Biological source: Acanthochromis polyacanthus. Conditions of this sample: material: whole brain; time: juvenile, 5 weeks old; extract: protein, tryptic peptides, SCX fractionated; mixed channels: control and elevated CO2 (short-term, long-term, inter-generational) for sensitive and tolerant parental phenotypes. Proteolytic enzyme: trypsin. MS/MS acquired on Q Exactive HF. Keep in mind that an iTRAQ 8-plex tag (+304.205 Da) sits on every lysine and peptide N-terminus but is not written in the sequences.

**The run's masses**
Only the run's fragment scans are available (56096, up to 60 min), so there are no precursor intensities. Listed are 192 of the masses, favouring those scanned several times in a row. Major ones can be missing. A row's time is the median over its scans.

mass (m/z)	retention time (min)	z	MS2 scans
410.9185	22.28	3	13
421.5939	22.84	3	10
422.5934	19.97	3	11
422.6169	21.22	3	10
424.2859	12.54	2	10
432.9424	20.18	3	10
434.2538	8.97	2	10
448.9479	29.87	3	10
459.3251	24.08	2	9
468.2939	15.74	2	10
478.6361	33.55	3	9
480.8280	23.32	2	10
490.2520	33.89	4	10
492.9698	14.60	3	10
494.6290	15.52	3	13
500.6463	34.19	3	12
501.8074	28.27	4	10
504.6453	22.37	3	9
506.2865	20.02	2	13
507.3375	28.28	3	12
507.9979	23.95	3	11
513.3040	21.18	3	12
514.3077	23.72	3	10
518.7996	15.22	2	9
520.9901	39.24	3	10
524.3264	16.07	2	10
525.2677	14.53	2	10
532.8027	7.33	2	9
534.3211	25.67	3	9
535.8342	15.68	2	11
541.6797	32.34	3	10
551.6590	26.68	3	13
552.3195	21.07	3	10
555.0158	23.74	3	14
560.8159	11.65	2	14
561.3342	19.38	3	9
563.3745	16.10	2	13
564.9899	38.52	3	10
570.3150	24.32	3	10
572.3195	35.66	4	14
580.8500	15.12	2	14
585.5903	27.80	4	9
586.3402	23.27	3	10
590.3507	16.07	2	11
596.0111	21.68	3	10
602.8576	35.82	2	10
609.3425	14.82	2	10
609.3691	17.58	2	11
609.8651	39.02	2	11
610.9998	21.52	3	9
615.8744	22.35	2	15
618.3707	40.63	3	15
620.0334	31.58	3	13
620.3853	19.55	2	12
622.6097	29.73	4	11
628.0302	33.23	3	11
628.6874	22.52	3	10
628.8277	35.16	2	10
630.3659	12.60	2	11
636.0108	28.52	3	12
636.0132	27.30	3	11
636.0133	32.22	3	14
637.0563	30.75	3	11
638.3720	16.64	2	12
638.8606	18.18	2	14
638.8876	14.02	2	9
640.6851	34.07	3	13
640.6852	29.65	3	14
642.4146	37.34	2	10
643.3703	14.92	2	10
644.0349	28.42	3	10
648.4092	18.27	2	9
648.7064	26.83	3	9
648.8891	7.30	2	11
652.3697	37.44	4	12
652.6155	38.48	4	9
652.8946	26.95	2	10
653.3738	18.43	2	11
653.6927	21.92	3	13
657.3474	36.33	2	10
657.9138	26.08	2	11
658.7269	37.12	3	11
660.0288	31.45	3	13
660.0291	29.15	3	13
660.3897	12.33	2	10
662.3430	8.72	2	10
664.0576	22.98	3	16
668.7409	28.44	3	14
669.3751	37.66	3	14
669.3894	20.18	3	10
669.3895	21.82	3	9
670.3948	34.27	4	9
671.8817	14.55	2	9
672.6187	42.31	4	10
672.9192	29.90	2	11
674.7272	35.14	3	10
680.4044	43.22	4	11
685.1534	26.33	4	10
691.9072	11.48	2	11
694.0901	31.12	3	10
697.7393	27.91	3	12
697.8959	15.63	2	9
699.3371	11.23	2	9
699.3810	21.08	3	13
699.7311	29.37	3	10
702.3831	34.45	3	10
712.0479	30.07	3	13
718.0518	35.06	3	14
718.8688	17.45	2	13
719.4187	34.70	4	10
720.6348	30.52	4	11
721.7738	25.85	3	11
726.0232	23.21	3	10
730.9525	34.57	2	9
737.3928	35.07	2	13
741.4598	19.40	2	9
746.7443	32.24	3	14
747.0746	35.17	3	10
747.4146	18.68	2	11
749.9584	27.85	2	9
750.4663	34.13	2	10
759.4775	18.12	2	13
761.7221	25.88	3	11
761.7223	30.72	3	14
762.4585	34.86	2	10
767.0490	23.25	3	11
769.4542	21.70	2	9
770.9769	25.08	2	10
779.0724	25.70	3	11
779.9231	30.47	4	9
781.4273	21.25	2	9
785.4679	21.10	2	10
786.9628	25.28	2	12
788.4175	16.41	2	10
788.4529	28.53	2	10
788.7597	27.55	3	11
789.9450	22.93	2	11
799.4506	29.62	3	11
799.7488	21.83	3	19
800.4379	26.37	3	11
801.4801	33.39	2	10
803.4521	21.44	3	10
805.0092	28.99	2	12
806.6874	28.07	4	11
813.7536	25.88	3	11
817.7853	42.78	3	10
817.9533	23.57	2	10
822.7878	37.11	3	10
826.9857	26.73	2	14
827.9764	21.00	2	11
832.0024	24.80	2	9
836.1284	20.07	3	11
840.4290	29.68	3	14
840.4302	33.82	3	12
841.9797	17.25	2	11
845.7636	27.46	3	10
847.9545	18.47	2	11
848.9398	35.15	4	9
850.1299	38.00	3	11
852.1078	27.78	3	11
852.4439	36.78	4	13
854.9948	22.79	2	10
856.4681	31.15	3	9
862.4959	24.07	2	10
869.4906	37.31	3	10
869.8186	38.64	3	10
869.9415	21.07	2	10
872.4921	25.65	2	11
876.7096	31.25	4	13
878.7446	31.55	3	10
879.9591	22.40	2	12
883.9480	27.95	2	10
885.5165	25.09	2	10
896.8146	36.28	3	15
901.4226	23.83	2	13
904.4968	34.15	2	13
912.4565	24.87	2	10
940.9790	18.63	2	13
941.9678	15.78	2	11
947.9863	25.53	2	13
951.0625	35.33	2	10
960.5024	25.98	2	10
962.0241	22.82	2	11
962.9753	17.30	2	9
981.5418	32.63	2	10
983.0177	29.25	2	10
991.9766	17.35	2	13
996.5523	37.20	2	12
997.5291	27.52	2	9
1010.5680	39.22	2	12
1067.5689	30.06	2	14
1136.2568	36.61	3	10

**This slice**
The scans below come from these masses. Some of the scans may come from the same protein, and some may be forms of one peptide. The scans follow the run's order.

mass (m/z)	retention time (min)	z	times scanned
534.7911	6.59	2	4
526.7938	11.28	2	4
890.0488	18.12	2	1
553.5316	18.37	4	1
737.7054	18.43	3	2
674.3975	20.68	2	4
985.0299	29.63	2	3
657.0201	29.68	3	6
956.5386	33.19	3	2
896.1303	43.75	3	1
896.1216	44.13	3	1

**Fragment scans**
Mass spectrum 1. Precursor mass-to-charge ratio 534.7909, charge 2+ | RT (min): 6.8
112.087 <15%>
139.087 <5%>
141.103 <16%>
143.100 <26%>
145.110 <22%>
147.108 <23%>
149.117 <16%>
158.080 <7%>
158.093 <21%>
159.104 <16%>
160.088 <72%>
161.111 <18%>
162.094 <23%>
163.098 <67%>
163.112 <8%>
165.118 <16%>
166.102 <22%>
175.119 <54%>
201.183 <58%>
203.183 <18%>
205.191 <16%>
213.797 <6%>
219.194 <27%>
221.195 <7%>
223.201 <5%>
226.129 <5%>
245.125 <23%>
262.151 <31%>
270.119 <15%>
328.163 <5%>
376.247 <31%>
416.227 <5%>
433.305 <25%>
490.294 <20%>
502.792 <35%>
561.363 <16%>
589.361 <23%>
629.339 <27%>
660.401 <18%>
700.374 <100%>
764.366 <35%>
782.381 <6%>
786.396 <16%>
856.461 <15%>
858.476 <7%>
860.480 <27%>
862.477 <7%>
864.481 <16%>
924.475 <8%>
Best match: ANVAM[+15.9949]SR (0.99)
What each peak is: 175.119 = y1, 262.151 = y2, 376.247 = b1, 490.294 = b2, 589.361 = b3, 660.401 = b4, 158.093 = y1-NH3, 245.125 = y2-NH3, 416.227 = y4-CH4SO, 629.339 = y6-CH4SO, 561.363 = a3, 502.792 = precursor-CH4SO 2+, 112.087 = immonium R-NH3

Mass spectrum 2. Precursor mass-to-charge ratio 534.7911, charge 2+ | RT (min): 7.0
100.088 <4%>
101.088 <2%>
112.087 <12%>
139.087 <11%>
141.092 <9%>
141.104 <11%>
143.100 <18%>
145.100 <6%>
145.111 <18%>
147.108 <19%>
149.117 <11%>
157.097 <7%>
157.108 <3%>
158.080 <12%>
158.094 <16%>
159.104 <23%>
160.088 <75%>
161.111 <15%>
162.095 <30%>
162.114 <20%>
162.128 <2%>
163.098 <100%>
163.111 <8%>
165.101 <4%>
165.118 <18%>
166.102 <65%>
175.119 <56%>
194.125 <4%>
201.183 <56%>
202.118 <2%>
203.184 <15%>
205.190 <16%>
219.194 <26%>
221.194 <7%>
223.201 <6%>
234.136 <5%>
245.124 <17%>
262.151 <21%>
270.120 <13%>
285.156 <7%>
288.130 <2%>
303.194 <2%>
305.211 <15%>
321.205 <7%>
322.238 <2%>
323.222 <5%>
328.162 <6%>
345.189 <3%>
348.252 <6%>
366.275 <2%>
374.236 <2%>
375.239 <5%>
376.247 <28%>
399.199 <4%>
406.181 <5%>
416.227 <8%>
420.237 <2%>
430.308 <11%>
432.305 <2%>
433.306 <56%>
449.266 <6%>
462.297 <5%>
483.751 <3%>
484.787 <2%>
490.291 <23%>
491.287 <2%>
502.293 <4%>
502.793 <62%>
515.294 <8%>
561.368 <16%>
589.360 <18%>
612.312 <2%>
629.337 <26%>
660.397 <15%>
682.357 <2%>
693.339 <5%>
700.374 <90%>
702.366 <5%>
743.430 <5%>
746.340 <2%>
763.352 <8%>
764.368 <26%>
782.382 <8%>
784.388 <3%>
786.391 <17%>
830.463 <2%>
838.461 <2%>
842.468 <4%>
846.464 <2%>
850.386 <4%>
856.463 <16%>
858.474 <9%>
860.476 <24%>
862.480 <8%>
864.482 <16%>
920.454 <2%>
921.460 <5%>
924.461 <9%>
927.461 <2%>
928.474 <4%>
Same precursor as scan 1 and at about the same time. The peaks in common include scan 1's b1, b2, b3, b4, y1 and y2.
Best match: ANVAM[+15.9949]SR (0.99)
What each peak is: 175.119 = y1, 262.151 = y2, 693.339 = y6, 376.247 = b1, 490.291 = b2, 589.360 = b3, 660.397 = b4, 157.108 = y1-H2O, 158.094 = y1-NH3, 245.124 = y2-NH3, 345.189 = y3-CH4SO, 416.227 = y4-CH4SO, 515.294 = y5-CH4SO, 629.337 = y6-CH4SO, 743.430 = b5-CH4SO, 830.463 = b6-CH4SO, 348.252 = a1, 462.297 = a2, 561.368 = a3, 502.793 = precursor-CH4SO 2+, 112.087 = immonium R-NH3, 305.211 = intact tag

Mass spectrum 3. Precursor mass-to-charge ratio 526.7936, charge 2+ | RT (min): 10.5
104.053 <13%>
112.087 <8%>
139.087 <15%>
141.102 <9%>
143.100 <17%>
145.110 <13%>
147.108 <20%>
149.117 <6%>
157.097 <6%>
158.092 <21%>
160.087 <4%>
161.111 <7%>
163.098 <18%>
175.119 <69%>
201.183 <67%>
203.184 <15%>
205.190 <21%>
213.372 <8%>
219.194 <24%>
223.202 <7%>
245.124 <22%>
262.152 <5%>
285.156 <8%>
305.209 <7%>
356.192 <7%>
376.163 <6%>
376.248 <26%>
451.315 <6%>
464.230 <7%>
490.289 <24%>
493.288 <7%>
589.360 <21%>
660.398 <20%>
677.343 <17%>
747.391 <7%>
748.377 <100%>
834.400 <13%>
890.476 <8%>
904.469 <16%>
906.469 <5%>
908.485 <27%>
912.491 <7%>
Against scan 1, this peptide measures about 15.99 Da lighter. The peaks in common include that scan's b1, b2, b3, b4, y1 and y2.
Best match: ANVAMSR (0.99)
What each peak is: 175.119 = y1, 262.152 = y2, 464.230 = y4, 677.343 = y6, 376.248 = b1, 490.289 = b2, 589.360 = b3, 660.398 = b4, 158.092 = y1-NH3, 245.124 = y2-NH3, 376.163 = y3-NH3, 285.156 = internal NVA, 104.053 = immonium M, 112.087 = immonium R-NH3

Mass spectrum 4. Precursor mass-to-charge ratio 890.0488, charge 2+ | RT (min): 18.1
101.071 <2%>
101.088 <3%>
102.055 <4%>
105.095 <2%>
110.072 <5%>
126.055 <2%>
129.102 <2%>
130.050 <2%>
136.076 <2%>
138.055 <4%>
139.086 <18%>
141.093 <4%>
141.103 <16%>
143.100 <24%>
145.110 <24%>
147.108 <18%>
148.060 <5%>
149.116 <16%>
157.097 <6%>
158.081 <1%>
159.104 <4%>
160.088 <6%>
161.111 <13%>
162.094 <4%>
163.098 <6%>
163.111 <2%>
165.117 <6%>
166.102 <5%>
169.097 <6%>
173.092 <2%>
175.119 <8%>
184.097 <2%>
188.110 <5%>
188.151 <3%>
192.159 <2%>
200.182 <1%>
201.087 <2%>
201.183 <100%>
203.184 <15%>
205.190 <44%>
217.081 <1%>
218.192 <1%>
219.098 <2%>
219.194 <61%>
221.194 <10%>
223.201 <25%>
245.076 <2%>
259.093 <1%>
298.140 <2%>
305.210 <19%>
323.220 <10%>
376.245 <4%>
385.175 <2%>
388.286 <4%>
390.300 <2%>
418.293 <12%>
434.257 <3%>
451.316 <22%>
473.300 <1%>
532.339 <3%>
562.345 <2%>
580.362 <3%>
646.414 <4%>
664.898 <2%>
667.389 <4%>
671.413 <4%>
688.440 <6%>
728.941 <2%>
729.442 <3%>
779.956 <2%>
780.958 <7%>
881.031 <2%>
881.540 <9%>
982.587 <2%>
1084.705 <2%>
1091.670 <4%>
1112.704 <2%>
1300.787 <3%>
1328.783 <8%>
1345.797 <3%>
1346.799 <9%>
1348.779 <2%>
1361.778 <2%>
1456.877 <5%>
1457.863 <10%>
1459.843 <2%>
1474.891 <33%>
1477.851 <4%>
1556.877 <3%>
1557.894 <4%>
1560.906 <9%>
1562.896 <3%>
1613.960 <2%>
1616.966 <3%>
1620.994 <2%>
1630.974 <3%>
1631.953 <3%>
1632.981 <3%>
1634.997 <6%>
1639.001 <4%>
Best match: LNRPLTLSEK (0.90)
What each peak is: 451.316 = y1, 580.362 = y2, 667.389 = y3, 881.540 = y5, 1091.670 = y7, 418.293 = b1, 532.339 = b2, 688.440 = b3, 1112.704 = b7, 1328.783 = b9, 664.898 = b9 2+, 562.345 = y2-H2O, 671.413 = b3-NH3, 982.587 = b6-NH3, 390.300 = a1, 1300.787 = a9, 881.031 = precursor-H2O 2+, 102.055 = immonium E, 305.210 = intact tag

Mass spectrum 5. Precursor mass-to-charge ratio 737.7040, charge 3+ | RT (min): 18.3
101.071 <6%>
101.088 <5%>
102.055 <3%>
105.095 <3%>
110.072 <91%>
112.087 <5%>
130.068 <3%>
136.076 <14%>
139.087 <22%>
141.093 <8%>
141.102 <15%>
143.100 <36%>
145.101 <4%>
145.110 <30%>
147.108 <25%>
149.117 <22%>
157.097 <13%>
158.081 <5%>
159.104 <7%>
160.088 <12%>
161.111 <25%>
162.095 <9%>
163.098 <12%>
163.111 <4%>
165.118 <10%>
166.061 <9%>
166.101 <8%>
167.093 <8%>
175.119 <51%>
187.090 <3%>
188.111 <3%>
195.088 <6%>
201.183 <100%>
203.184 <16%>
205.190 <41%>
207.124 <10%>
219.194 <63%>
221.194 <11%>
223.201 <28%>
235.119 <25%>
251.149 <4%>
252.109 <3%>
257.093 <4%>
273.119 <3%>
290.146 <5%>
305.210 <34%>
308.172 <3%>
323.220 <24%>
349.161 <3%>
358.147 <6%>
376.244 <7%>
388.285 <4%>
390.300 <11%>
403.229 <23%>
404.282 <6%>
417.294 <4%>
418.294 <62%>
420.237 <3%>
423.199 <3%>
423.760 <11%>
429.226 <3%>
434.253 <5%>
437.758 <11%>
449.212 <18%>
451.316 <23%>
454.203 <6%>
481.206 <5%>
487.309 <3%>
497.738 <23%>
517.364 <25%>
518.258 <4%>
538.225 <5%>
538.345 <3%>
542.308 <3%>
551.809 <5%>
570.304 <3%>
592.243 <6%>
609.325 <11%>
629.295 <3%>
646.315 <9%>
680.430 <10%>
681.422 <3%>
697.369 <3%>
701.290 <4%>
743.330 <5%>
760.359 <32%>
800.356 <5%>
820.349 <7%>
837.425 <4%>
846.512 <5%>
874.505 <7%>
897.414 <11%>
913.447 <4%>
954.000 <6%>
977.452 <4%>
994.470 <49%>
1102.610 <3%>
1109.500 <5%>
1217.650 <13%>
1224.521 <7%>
Best match: IVYGHLDDPHNQDIDR (0.99)
What each peak is: 175.119 = y1, 290.146 = y2, 403.229 = y3, 518.258 = y4, 646.315 = y5, 760.359 = y6, 897.414 = y7, 449.212 = y7 2+, 994.470 = y8, 497.738 = y8 2+, 1109.500 = y9, 1224.521 = y10, 418.294 = b1, 517.364 = b2, 680.430 = b3, 874.505 = b5, 437.758 = b5 2+, 1102.610 = b7, 551.809 = b7 2+, 1217.650 = b8, 609.325 = b8 2+, 273.119 = y2-NH3, 629.295 = y5-NH3, 743.330 = y6-NH3, 977.452 = y8-NH3, 390.300 = a1, 846.512 = a5, 308.172 = internal GHL, 349.161 = internal PHN, 423.199 = internal GHLD, 481.206 = internal HLDD, 592.243 = internal PHNQD, 101.071 = immonium Q, 110.072 = immonium H, 112.087 = immonium R-NH3, 136.076 = immonium Y, 305.210 = intact tag

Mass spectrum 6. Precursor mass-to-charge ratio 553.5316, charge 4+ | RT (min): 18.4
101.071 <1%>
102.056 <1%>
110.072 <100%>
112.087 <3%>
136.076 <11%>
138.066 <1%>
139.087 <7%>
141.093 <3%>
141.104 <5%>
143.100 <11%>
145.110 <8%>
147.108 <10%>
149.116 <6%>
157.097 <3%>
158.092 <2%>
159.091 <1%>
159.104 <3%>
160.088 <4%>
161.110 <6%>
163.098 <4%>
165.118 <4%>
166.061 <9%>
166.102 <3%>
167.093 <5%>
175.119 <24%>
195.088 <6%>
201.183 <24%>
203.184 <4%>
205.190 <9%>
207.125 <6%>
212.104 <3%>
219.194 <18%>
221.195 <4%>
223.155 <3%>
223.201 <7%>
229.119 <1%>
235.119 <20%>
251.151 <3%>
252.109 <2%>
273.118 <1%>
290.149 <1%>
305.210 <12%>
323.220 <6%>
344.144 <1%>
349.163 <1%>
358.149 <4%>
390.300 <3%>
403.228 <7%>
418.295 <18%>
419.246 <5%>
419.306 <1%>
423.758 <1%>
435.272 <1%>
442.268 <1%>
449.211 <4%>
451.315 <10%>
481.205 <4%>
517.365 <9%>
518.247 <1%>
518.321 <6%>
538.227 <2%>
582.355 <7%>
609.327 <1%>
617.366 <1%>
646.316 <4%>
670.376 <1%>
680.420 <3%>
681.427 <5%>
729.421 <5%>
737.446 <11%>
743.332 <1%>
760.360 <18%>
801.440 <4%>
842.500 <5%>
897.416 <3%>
The same neutral mass as scan 5, at another charge and at about the same time. Shared peaks include that scan's y1, y2, y3, y4, y5, y6, y7 and y7 2+.
Best match: IVYGHLDDPHNQDIDR (0.99)
What each peak is: 175.119 = y1, 290.149 = y2, 403.228 = y3, 518.247 = y4, 646.316 = y5, 760.360 = y6, 897.416 = y7, 449.211 = y7 2+, 418.295 = b1, 517.365 = b2, 680.420 = b3, 737.446 = b4, 609.327 = b8 2+, 158.092 = y1-NH3, 273.118 = y2-NH3, 743.332 = y6-NH3, 390.300 = a1, 167.093 = internal GH-CO, 195.088 = internal GH, 207.125 = internal PH-CO, 223.155 = internal HL-CO, 229.119 = internal LD, 235.119 = internal PH, 251.151 = internal HL, 252.109 = internal HN, 344.144 = internal LDD, 349.163 = internal PHN, 358.149 = internal YGH, 481.205 = internal HLDD, 101.071 = immonium Q, 110.072 = immonium H, 112.087 = immonium R-NH3, 136.076 = immonium Y, 305.210 = intact tag

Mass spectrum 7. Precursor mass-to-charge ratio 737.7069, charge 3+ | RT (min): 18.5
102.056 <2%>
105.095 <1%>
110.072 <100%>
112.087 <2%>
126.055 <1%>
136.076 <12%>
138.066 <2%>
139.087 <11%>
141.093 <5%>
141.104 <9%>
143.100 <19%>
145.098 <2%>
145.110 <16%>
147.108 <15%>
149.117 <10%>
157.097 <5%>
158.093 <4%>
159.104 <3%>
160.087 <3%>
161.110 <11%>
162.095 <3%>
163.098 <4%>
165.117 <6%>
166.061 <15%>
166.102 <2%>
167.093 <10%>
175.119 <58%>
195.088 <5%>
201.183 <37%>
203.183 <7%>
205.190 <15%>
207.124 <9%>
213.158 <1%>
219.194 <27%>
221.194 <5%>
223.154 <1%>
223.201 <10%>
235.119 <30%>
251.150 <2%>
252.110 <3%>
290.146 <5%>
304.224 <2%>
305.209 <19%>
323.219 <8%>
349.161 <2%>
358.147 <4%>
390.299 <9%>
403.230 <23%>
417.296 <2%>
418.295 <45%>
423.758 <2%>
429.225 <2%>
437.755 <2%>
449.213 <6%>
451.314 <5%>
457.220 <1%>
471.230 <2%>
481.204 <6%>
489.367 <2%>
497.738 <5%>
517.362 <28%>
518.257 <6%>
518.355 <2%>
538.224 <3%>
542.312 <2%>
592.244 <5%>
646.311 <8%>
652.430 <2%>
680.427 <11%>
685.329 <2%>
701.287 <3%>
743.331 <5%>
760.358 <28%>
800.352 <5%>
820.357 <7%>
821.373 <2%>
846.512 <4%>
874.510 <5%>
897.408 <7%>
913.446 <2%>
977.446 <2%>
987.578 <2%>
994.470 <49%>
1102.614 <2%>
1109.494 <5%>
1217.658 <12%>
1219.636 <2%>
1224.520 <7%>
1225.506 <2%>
Same neutral mass as scan 6, at another charge and at about the same time. Shared peaks include that scan's y1, y2, y3, y4, y5, y6, y7 and y7 2+.
Best match: IVYGHLDDPHNQDIDR (0.99)
What each peak is: 175.119 = y1, 290.146 = y2, 403.230 = y3, 518.257 = y4, 646.311 = y5, 760.358 = y6, 897.408 = y7, 449.213 = y7 2+, 994.470 = y8, 497.738 = y8 2+, 1109.494 = y9, 1224.520 = y10, 418.295 = b1, 517.362 = b2, 680.427 = b3, 874.510 = b5, 437.755 = b5 2+, 987.578 = b6, 1102.614 = b7, 1217.658 = b8, 158.093 = y1-NH3, 743.331 = y6-NH3, 977.446 = y8-NH3, 390.299 = a1, 489.367 = a2, 652.430 = a3, 846.512 = a5, 167.093 = internal GH-CO, 195.088 = internal GH, 207.124 = internal PH-CO, 223.154 = internal HL-CO, 235.119 = internal PH, 251.150 = internal HL, 252.110 = internal HN, 349.161 = internal PHN, 358.147 = internal YGH, 457.220 = internal VYGH, 481.204 = internal HLDD, 592.244 = internal PHNQD, 110.072 = immonium H, 112.087 = immonium R-NH3, 136.076 = immonium Y

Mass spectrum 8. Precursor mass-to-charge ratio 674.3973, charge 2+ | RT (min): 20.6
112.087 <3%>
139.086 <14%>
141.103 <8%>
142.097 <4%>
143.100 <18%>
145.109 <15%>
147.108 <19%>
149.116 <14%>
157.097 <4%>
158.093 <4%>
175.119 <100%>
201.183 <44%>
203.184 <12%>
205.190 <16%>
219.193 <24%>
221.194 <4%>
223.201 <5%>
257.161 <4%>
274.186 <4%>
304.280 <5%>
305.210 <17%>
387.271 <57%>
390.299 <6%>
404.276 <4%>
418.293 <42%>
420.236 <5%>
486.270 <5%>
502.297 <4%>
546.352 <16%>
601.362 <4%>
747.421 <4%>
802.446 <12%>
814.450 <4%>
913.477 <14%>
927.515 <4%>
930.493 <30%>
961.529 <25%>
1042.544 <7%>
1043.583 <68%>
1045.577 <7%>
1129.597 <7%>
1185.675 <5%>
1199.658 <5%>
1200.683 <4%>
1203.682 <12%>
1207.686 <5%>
Best match: LQSNVDIVR (0.99)
What each peak is: 175.119 = y1, 274.186 = y2, 387.271 = y3, 502.297 = y4, 601.362 = y5, 802.446 = y7, 930.493 = y8, 418.293 = b1, 546.352 = b2, 747.421 = b4, 961.529 = b6, 158.093 = y1-NH3, 257.161 = y2-NH3, 913.477 = y8-NH3, 390.299 = a1, 112.087 = immonium R-NH3, 305.210 = intact tag

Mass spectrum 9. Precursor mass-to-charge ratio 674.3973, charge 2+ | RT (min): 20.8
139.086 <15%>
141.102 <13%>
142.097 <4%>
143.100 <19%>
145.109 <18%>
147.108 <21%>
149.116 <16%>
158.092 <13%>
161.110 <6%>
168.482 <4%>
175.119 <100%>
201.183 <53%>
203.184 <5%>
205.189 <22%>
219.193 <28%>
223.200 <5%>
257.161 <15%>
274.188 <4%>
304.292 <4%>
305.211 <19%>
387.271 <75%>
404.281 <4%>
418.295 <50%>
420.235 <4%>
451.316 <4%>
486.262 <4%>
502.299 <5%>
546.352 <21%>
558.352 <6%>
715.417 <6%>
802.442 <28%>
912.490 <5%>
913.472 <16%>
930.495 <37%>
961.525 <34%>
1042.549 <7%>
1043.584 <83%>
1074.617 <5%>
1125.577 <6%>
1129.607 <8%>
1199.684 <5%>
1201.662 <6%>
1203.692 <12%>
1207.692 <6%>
The same precursor as scan 8 and at about the same time. The peaks in common include that scan's b2, b6, y1, y2, y3, y4, y7 and y8.
Best match: LQSNVDIVR (0.99)
What each peak is: 175.119 = y1, 274.188 = y2, 387.271 = y3, 502.299 = y4, 715.417 = y6, 802.442 = y7, 930.495 = y8, 418.295 = b1, 546.352 = b2, 961.525 = b6, 1074.617 = b7, 158.092 = y1-NH3, 257.161 = y2-NH3, 912.490 = y8-H2O, 913.472 = y8-NH3, 305.211 = intact tag

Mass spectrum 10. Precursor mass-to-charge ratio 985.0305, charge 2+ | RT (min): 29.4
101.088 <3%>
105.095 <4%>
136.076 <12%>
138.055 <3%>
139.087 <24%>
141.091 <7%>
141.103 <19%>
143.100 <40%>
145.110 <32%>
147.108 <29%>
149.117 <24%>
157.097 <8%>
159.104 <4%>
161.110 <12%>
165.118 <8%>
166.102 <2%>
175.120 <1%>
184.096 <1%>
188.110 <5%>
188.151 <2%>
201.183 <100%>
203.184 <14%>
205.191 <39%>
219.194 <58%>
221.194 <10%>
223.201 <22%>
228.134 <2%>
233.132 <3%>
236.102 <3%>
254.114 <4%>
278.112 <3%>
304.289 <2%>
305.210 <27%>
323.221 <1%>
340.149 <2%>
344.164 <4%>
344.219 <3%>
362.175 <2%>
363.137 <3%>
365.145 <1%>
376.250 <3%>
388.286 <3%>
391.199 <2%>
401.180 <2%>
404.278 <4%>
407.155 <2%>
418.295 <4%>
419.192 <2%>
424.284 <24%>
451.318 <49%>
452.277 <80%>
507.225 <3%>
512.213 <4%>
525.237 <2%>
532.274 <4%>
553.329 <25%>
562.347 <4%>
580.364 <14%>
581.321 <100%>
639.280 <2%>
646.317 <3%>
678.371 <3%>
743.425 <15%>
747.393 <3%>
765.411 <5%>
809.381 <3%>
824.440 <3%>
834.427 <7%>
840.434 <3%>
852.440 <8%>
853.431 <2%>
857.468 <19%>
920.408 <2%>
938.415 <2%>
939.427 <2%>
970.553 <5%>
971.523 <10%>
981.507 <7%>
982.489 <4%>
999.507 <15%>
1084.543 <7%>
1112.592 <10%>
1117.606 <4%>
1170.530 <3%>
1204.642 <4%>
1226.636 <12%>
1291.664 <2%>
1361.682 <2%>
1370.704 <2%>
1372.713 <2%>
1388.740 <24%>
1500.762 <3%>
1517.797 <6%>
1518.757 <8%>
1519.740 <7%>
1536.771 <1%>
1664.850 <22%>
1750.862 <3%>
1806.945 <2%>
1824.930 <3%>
Best match: FEPSSFINYEK (0.99)
What each peak is: 451.318 = y1, 580.364 = y2, 743.425 = y3, 857.468 = y4, 970.553 = y5, 1117.606 = y6, 1204.642 = y7, 1291.664 = y8, 1388.740 = y9, 1517.797 = y10, 452.277 = b1, 581.321 = b2, 678.371 = b3, 765.411 = b4, 852.440 = b5, 999.507 = b6, 1112.592 = b7, 1226.636 = b8, 1518.757 = b10, 562.347 = y2-H2O, 840.434 = y4-NH3, 1370.704 = y9-H2O, 1500.762 = y10-NH3, 747.393 = b4-H2O, 834.427 = b5-H2O, 981.507 = b6-H2O, 424.284 = a1, 553.329 = a2, 824.440 = a5, 228.134 = internal IN, 278.112 = internal NY, 391.199 = internal INY, 407.155 = internal NYE, 419.192 = internal PSSF, 532.274 = internal PSSFI, 646.317 = internal PSSFIN, 136.076 = immonium Y, 305.210 = intact tag

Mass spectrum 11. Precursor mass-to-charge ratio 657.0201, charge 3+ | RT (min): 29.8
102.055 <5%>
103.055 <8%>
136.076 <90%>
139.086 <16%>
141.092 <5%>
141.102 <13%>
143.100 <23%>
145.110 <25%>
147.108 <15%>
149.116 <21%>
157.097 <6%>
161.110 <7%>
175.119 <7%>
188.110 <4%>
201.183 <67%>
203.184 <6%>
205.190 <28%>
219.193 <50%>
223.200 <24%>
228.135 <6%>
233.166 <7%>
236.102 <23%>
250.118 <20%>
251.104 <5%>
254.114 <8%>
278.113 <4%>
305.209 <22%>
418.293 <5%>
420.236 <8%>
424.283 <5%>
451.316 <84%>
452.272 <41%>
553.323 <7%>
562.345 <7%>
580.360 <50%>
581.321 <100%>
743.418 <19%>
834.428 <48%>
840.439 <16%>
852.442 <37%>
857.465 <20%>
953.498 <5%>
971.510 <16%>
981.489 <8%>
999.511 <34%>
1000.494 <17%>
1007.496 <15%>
Same neutral mass as scan 10, in a different charge state and at about the same time. The peaks in common include scan 10's b2, b5, b6, y1, y2, y3 and y4.
Best match: FEPSSFINYEK (0.99)
What each peak is: 451.316 = y1, 580.360 = y2, 743.418 = y3, 857.465 = y4, 581.321 = b2, 852.442 = b5, 999.511 = b6, 562.345 = y2-H2O, 840.439 = y4-NH3, 420.236 = y4-H2O 2+, 834.428 = b5-H2O, 981.489 = b6-H2O, 424.283 = a1, 553.323 = a2, 971.510 = a6, 228.135 = internal IN, 250.118 = internal NY-CO, 278.113 = internal NY, 102.055 = immonium E, 136.076 = immonium Y

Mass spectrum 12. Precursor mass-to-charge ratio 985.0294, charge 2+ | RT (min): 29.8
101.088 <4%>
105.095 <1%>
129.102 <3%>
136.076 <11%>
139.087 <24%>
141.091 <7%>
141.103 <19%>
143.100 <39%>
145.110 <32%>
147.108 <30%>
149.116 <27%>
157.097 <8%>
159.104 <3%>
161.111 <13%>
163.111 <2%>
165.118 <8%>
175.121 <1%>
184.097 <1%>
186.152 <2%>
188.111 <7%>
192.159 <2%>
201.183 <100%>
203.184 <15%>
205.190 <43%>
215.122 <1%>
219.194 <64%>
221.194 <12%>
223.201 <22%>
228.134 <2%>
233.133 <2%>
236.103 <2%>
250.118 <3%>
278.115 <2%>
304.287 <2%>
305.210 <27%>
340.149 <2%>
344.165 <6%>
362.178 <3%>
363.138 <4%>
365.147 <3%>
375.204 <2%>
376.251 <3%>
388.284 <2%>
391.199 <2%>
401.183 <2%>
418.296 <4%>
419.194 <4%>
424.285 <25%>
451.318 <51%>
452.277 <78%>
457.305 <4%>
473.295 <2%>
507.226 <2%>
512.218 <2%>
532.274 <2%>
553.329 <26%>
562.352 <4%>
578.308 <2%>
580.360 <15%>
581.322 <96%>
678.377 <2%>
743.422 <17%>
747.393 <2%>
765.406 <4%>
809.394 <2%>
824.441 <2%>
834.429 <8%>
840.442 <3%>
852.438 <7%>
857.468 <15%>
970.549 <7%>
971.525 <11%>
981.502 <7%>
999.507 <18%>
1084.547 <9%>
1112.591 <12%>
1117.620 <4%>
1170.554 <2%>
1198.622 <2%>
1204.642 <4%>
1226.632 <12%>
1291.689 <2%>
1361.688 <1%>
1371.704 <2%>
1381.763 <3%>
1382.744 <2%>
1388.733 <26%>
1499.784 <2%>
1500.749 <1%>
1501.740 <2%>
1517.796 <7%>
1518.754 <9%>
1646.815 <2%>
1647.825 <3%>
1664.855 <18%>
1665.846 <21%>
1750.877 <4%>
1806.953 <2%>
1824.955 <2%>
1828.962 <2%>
The same precursor as scan 10 and at about the same time. The peaks in common include scan 10's y2, y3, y4, y5, y6, y7, y8 and y9.
Best match: FEPSSFINYEK (0.99)
What each peak is: 451.318 = y1, 580.360 = y2, 743.422 = y3, 857.468 = y4, 970.549 = y5, 1117.620 = y6, 1204.642 = y7, 1291.689 = y8, 1388.733 = y9, 452.277 = b1, 581.322 = b2, 678.377 = b3, 765.406 = b4, 852.438 = b5, 999.507 = b6, 1112.591 = b7, 1226.632 = b8, 562.352 = y2-H2O, 840.442 = y4-NH3, 747.393 = b4-H2O, 834.429 = b5-H2O, 981.502 = b6-H2O, 424.285 = a1, 553.329 = a2, 824.441 = a5, 228.134 = internal IN, 250.118 = internal NY-CO, 278.115 = internal NY, 375.204 = internal FIN, 391.199 = internal INY, 419.194 = internal PSSF, 532.274 = internal PSSFI, 136.076 = immonium Y, 305.210 = intact tag

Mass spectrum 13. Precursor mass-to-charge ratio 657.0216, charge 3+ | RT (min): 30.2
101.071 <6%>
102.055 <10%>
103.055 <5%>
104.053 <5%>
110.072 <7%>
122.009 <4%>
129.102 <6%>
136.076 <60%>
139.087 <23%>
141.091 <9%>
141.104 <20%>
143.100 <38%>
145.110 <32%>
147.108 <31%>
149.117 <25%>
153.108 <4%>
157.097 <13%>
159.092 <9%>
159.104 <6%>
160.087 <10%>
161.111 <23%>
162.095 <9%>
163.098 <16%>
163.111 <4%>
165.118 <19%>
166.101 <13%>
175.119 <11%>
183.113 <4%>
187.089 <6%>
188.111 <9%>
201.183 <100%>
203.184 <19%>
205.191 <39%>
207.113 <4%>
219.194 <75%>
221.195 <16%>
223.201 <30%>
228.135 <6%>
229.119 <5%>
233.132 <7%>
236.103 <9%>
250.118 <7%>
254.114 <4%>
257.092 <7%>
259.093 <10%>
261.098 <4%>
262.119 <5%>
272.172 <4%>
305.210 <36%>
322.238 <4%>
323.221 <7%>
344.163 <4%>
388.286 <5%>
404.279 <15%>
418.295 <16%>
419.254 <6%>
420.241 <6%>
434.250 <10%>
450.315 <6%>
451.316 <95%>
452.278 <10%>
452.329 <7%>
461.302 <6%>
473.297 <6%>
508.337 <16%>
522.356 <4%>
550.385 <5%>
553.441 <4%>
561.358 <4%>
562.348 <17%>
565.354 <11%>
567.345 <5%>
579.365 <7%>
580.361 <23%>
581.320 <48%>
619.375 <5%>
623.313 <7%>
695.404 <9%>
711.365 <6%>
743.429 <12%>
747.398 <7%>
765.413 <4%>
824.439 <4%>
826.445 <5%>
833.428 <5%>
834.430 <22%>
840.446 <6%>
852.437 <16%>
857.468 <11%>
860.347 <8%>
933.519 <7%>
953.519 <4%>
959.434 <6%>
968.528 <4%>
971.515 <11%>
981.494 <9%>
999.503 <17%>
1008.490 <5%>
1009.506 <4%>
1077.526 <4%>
The same neutral mass as scan 12, at another charge and at about the same time. Recurring here: that scan's b2, b4, b5, b6, y1, y2, y3 and y4.
Best match: FEPSSFINYEK (0.99)
What each peak is: 451.316 = y1, 580.361 = y2, 743.429 = y3, 857.468 = y4, 452.278 = b1, 581.320 = b2, 765.413 = b4, 852.437 = b5, 999.503 = b6, 562.348 = y2-H2O, 840.446 = y4-NH3, 953.519 = y5-NH3, 747.398 = b4-H2O, 834.430 = b5-H2O, 981.494 = b6-H2O, 824.439 = a5, 971.515 = a6, 102.055 = immonium E, 136.076 = immonium Y, 305.210 = intact tag

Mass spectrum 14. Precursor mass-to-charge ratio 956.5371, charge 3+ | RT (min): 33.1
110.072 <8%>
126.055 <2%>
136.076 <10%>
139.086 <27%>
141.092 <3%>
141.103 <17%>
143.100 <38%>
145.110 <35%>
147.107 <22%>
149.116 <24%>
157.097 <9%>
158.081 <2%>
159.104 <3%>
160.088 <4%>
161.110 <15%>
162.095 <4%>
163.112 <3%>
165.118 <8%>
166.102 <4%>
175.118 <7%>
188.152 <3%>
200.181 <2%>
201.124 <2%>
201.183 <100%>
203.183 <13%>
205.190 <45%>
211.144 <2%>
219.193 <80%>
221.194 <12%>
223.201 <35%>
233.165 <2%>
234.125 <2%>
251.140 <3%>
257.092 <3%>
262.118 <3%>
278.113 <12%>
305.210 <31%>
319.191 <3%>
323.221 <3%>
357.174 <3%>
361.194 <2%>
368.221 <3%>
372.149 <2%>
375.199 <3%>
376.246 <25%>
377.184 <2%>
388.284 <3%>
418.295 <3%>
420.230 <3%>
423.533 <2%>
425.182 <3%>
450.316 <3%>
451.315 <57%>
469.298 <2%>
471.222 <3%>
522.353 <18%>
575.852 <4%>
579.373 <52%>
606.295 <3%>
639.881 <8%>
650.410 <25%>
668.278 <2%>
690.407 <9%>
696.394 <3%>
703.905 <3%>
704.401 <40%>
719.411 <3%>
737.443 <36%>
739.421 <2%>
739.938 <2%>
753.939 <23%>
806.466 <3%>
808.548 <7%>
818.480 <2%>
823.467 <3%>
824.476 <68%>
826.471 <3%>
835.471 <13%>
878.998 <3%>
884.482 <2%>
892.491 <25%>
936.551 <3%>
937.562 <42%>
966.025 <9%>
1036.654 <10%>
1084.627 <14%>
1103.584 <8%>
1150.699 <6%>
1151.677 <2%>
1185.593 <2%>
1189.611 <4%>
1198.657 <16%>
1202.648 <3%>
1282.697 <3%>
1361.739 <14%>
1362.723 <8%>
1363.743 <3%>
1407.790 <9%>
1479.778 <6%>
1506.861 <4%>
Best match: AKEVNQEVYNFLSSAGAK (0.99)
What each peak is: 451.315 = y1, 522.353 = y2, 579.373 = y3, 650.410 = y4, 737.443 = y5, 824.476 = y6, 937.562 = y7, 1084.627 = y8, 1198.657 = y9, 1361.739 = y10, 376.246 = b1, 808.548 = b2, 469.298 = b3 2+, 1036.654 = b4, 1150.699 = b5, 575.852 = b5 2+, 639.881 = b6 2+, 1407.790 = b7, 704.401 = b7 2+, 1506.861 = b8, 753.939 = b8 2+, 835.471 = b9 2+, 892.491 = b10 2+, 966.025 = b11 2+, 806.466 = y6-H2O, 826.471 = b9-H2O 2+, 201.124 = internal LS, 234.125 = internal NF-CO, 262.118 = internal NF, 278.113 = internal YN, 357.174 = internal QEV, 372.149 = internal NQE, 375.199 = internal NFL, 425.182 = internal YNF, 136.076 = immonium Y, 305.210 = intact tag

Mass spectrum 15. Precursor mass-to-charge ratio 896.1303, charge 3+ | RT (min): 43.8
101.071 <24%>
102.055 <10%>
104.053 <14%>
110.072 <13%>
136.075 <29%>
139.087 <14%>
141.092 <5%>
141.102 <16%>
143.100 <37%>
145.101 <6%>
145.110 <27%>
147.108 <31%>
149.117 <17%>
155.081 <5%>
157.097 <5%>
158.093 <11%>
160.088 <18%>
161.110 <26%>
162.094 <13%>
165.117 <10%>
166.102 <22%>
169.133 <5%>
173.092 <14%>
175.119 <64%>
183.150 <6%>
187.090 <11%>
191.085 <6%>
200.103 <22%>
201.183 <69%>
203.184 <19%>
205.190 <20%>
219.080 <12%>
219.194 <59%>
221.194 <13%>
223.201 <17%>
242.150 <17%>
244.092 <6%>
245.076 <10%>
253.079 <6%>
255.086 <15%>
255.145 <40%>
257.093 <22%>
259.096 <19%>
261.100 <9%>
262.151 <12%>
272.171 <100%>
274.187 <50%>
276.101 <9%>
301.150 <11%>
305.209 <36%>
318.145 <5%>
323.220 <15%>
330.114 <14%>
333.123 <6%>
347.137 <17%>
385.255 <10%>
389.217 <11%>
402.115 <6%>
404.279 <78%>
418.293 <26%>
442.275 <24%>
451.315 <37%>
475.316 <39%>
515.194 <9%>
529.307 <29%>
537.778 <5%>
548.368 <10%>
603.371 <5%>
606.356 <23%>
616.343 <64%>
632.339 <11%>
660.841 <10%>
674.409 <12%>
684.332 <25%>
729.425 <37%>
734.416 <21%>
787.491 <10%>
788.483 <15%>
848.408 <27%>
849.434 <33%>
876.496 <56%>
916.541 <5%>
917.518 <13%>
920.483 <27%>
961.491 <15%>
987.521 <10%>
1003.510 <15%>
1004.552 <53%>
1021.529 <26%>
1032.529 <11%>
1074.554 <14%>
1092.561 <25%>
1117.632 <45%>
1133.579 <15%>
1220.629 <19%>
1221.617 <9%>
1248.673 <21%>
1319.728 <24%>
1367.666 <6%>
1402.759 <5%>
Best match: VAMQDATAQM[+15.9949]AMLQFISSGLPR (0.99)
What each peak is: 175.119 = y1, 272.171 = y2, 385.255 = y3, 442.275 = y4, 529.307 = y5, 616.343 = y6, 729.425 = y7, 876.496 = y8, 1004.552 = y9, 1117.632 = y10, 1248.673 = y11, 1319.728 = y12, 404.279 = b1, 475.316 = b2, 606.356 = b3, 734.416 = b4, 849.434 = b5, 920.483 = b6, 1021.529 = b7, 1092.561 = b8, 1220.629 = b9, 1367.666 = b10, 158.093 = y1-NH3, 255.145 = y2-NH3, 987.521 = y9-NH3, 1003.510 = b7-H2O, 1074.554 = b8-H2O, 155.081 = internal AT-H2O, 173.092 = internal AT, 191.085 = internal M[+15.9949]A-CO, 200.103 = internal AQ, 219.080 = internal M[+15.9949]A, 242.150 = internal LQ, 244.092 = internal QD, 276.101 = internal QM[+15.9949], 301.150 = internal TAQ, 347.137 = internal AQM[+15.9949], 389.217 = internal LQF, 101.071 = immonium Q, 104.053 = immonium M, 305.209 = intact tag

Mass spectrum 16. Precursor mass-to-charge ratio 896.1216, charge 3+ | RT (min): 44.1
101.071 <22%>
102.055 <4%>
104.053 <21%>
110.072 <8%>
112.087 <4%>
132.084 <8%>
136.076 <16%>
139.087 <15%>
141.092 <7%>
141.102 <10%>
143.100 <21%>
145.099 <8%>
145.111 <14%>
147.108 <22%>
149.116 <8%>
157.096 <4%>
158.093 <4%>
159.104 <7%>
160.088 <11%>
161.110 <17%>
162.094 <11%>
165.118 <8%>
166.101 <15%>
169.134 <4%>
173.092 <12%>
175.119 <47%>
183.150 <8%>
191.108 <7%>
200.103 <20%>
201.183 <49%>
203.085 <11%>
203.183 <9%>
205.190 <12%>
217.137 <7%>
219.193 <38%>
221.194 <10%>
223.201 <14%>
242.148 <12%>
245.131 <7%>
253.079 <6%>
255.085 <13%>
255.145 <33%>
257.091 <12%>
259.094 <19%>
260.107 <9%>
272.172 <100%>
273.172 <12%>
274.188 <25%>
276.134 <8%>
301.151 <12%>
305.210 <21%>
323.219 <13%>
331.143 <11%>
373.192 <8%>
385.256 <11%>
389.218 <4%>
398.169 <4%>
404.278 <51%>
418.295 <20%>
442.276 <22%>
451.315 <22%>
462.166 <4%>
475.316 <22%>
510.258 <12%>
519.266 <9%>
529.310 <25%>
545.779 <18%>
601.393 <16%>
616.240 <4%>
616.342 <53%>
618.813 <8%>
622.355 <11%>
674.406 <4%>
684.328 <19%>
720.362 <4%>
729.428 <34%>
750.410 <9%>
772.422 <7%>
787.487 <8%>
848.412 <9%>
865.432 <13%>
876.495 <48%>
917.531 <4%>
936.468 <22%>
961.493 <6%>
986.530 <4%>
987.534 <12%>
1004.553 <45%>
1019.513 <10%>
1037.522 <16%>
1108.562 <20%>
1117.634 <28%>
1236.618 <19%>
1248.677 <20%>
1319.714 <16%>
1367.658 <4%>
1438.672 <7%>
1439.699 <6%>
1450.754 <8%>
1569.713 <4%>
Same precursor as scan 15 and at about the same time. A modification may sit on another residue here, which would move the fragments between the two sites. Shared peaks include scan 15's y5, y6, y7, y8, y9, y10, y11 and y12.
Best match: VAM[+15.9949]QDATAQMAMLQFISSGLPR (0.99)
What each peak is: 175.119 = y1, 272.172 = y2, 385.256 = y3, 442.276 = y4, 529.310 = y5, 616.342 = y6, 729.428 = y7, 876.495 = y8, 1004.553 = y9, 1117.634 = y10, 1248.677 = y11, 1319.714 = y12, 1450.754 = y13, 404.278 = b1, 475.316 = b2, 622.355 = b3, 750.410 = b4, 865.432 = b5, 936.468 = b6, 1037.522 = b7, 1108.562 = b8, 1236.618 = b9, 1367.658 = b10, 158.093 = y1-NH3, 255.145 = y2-NH3, 986.530 = y9-H2O, 987.534 = y9-NH3, 848.412 = b5-NH3, 1019.513 = b7-H2O, 145.099 = internal AT-CO, 173.092 = internal AT, 200.103 = internal AQ, 203.085 = internal MA, 217.137 = internal ML-CO, 242.148 = internal LQ, 245.131 = internal ML, 260.107 = internal QM, 276.134 = internal QF, 301.151 = internal TAQ, 331.143 = internal AQM, 373.192 = internal MLQ, 389.218 = internal LQF, 462.166 = internal AM[+15.9949]QD, 101.071 = immonium Q, 104.053 = immonium M, 112.087 = immonium R-NH3, 305.210 = intact tag

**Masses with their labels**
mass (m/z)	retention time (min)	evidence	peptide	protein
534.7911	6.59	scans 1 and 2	ANVAM[+15.9949]SR	Aconitate hydratase, mitochondrial (A0A3Q1FFW7)
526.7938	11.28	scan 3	ANVAMSR	Aconitate hydratase, mitochondrial (A0A3Q1FFW7)
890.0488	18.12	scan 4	LNRPLTLSEK	Aconitate hydratase, mitochondrial (A0A3Q1FFW7)
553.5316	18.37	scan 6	IVYGHLDDPHNQDIDR	Aconitate hydratase, mitochondrial (A0A3Q1FFW7)
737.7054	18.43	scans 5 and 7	IVYGHLDDPHNQDIDR	Aconitate hydratase, mitochondrial (A0A3Q1FFW7)
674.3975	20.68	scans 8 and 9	LQSNVDIVR	Aconitate hydratase, mitochondrial (A0A3Q1FFW7)
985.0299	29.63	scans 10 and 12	FEPSSFINYEK	Aconitate hydratase, mitochondrial (A0A3Q1FFW7)
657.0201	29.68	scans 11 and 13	FEPSSFINYEK	Aconitate hydratase, mitochondrial (A0A3Q1FFW7)
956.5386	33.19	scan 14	AKEVNQEVYNFLSSAGAK	Aconitate hydratase, mitochondrial (A0A3Q1FFW7)
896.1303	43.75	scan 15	VAMQDATAQM[+15.9949]AMLQFISSGLPR	Aconitate hydratase, mitochondrial (A0A3Q1FFW7)
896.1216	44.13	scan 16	VAM[+15.9949]QDATAQMAMLQFISSGLPR	Aconitate hydratase, mitochondrial (A0A3Q1FFW7)

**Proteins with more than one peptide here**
- Scans 1, 2, 3, 4, 5, 6, 7, 8, 9, 10, 11, 12, 13, 14, 15 and 16: 7 peptides of Aconitate hydratase, mitochondrial (A0A3Q1FFW7). These scans cover residues 32-58, 61-86, 98-119 and 145-162 of its 782 residues.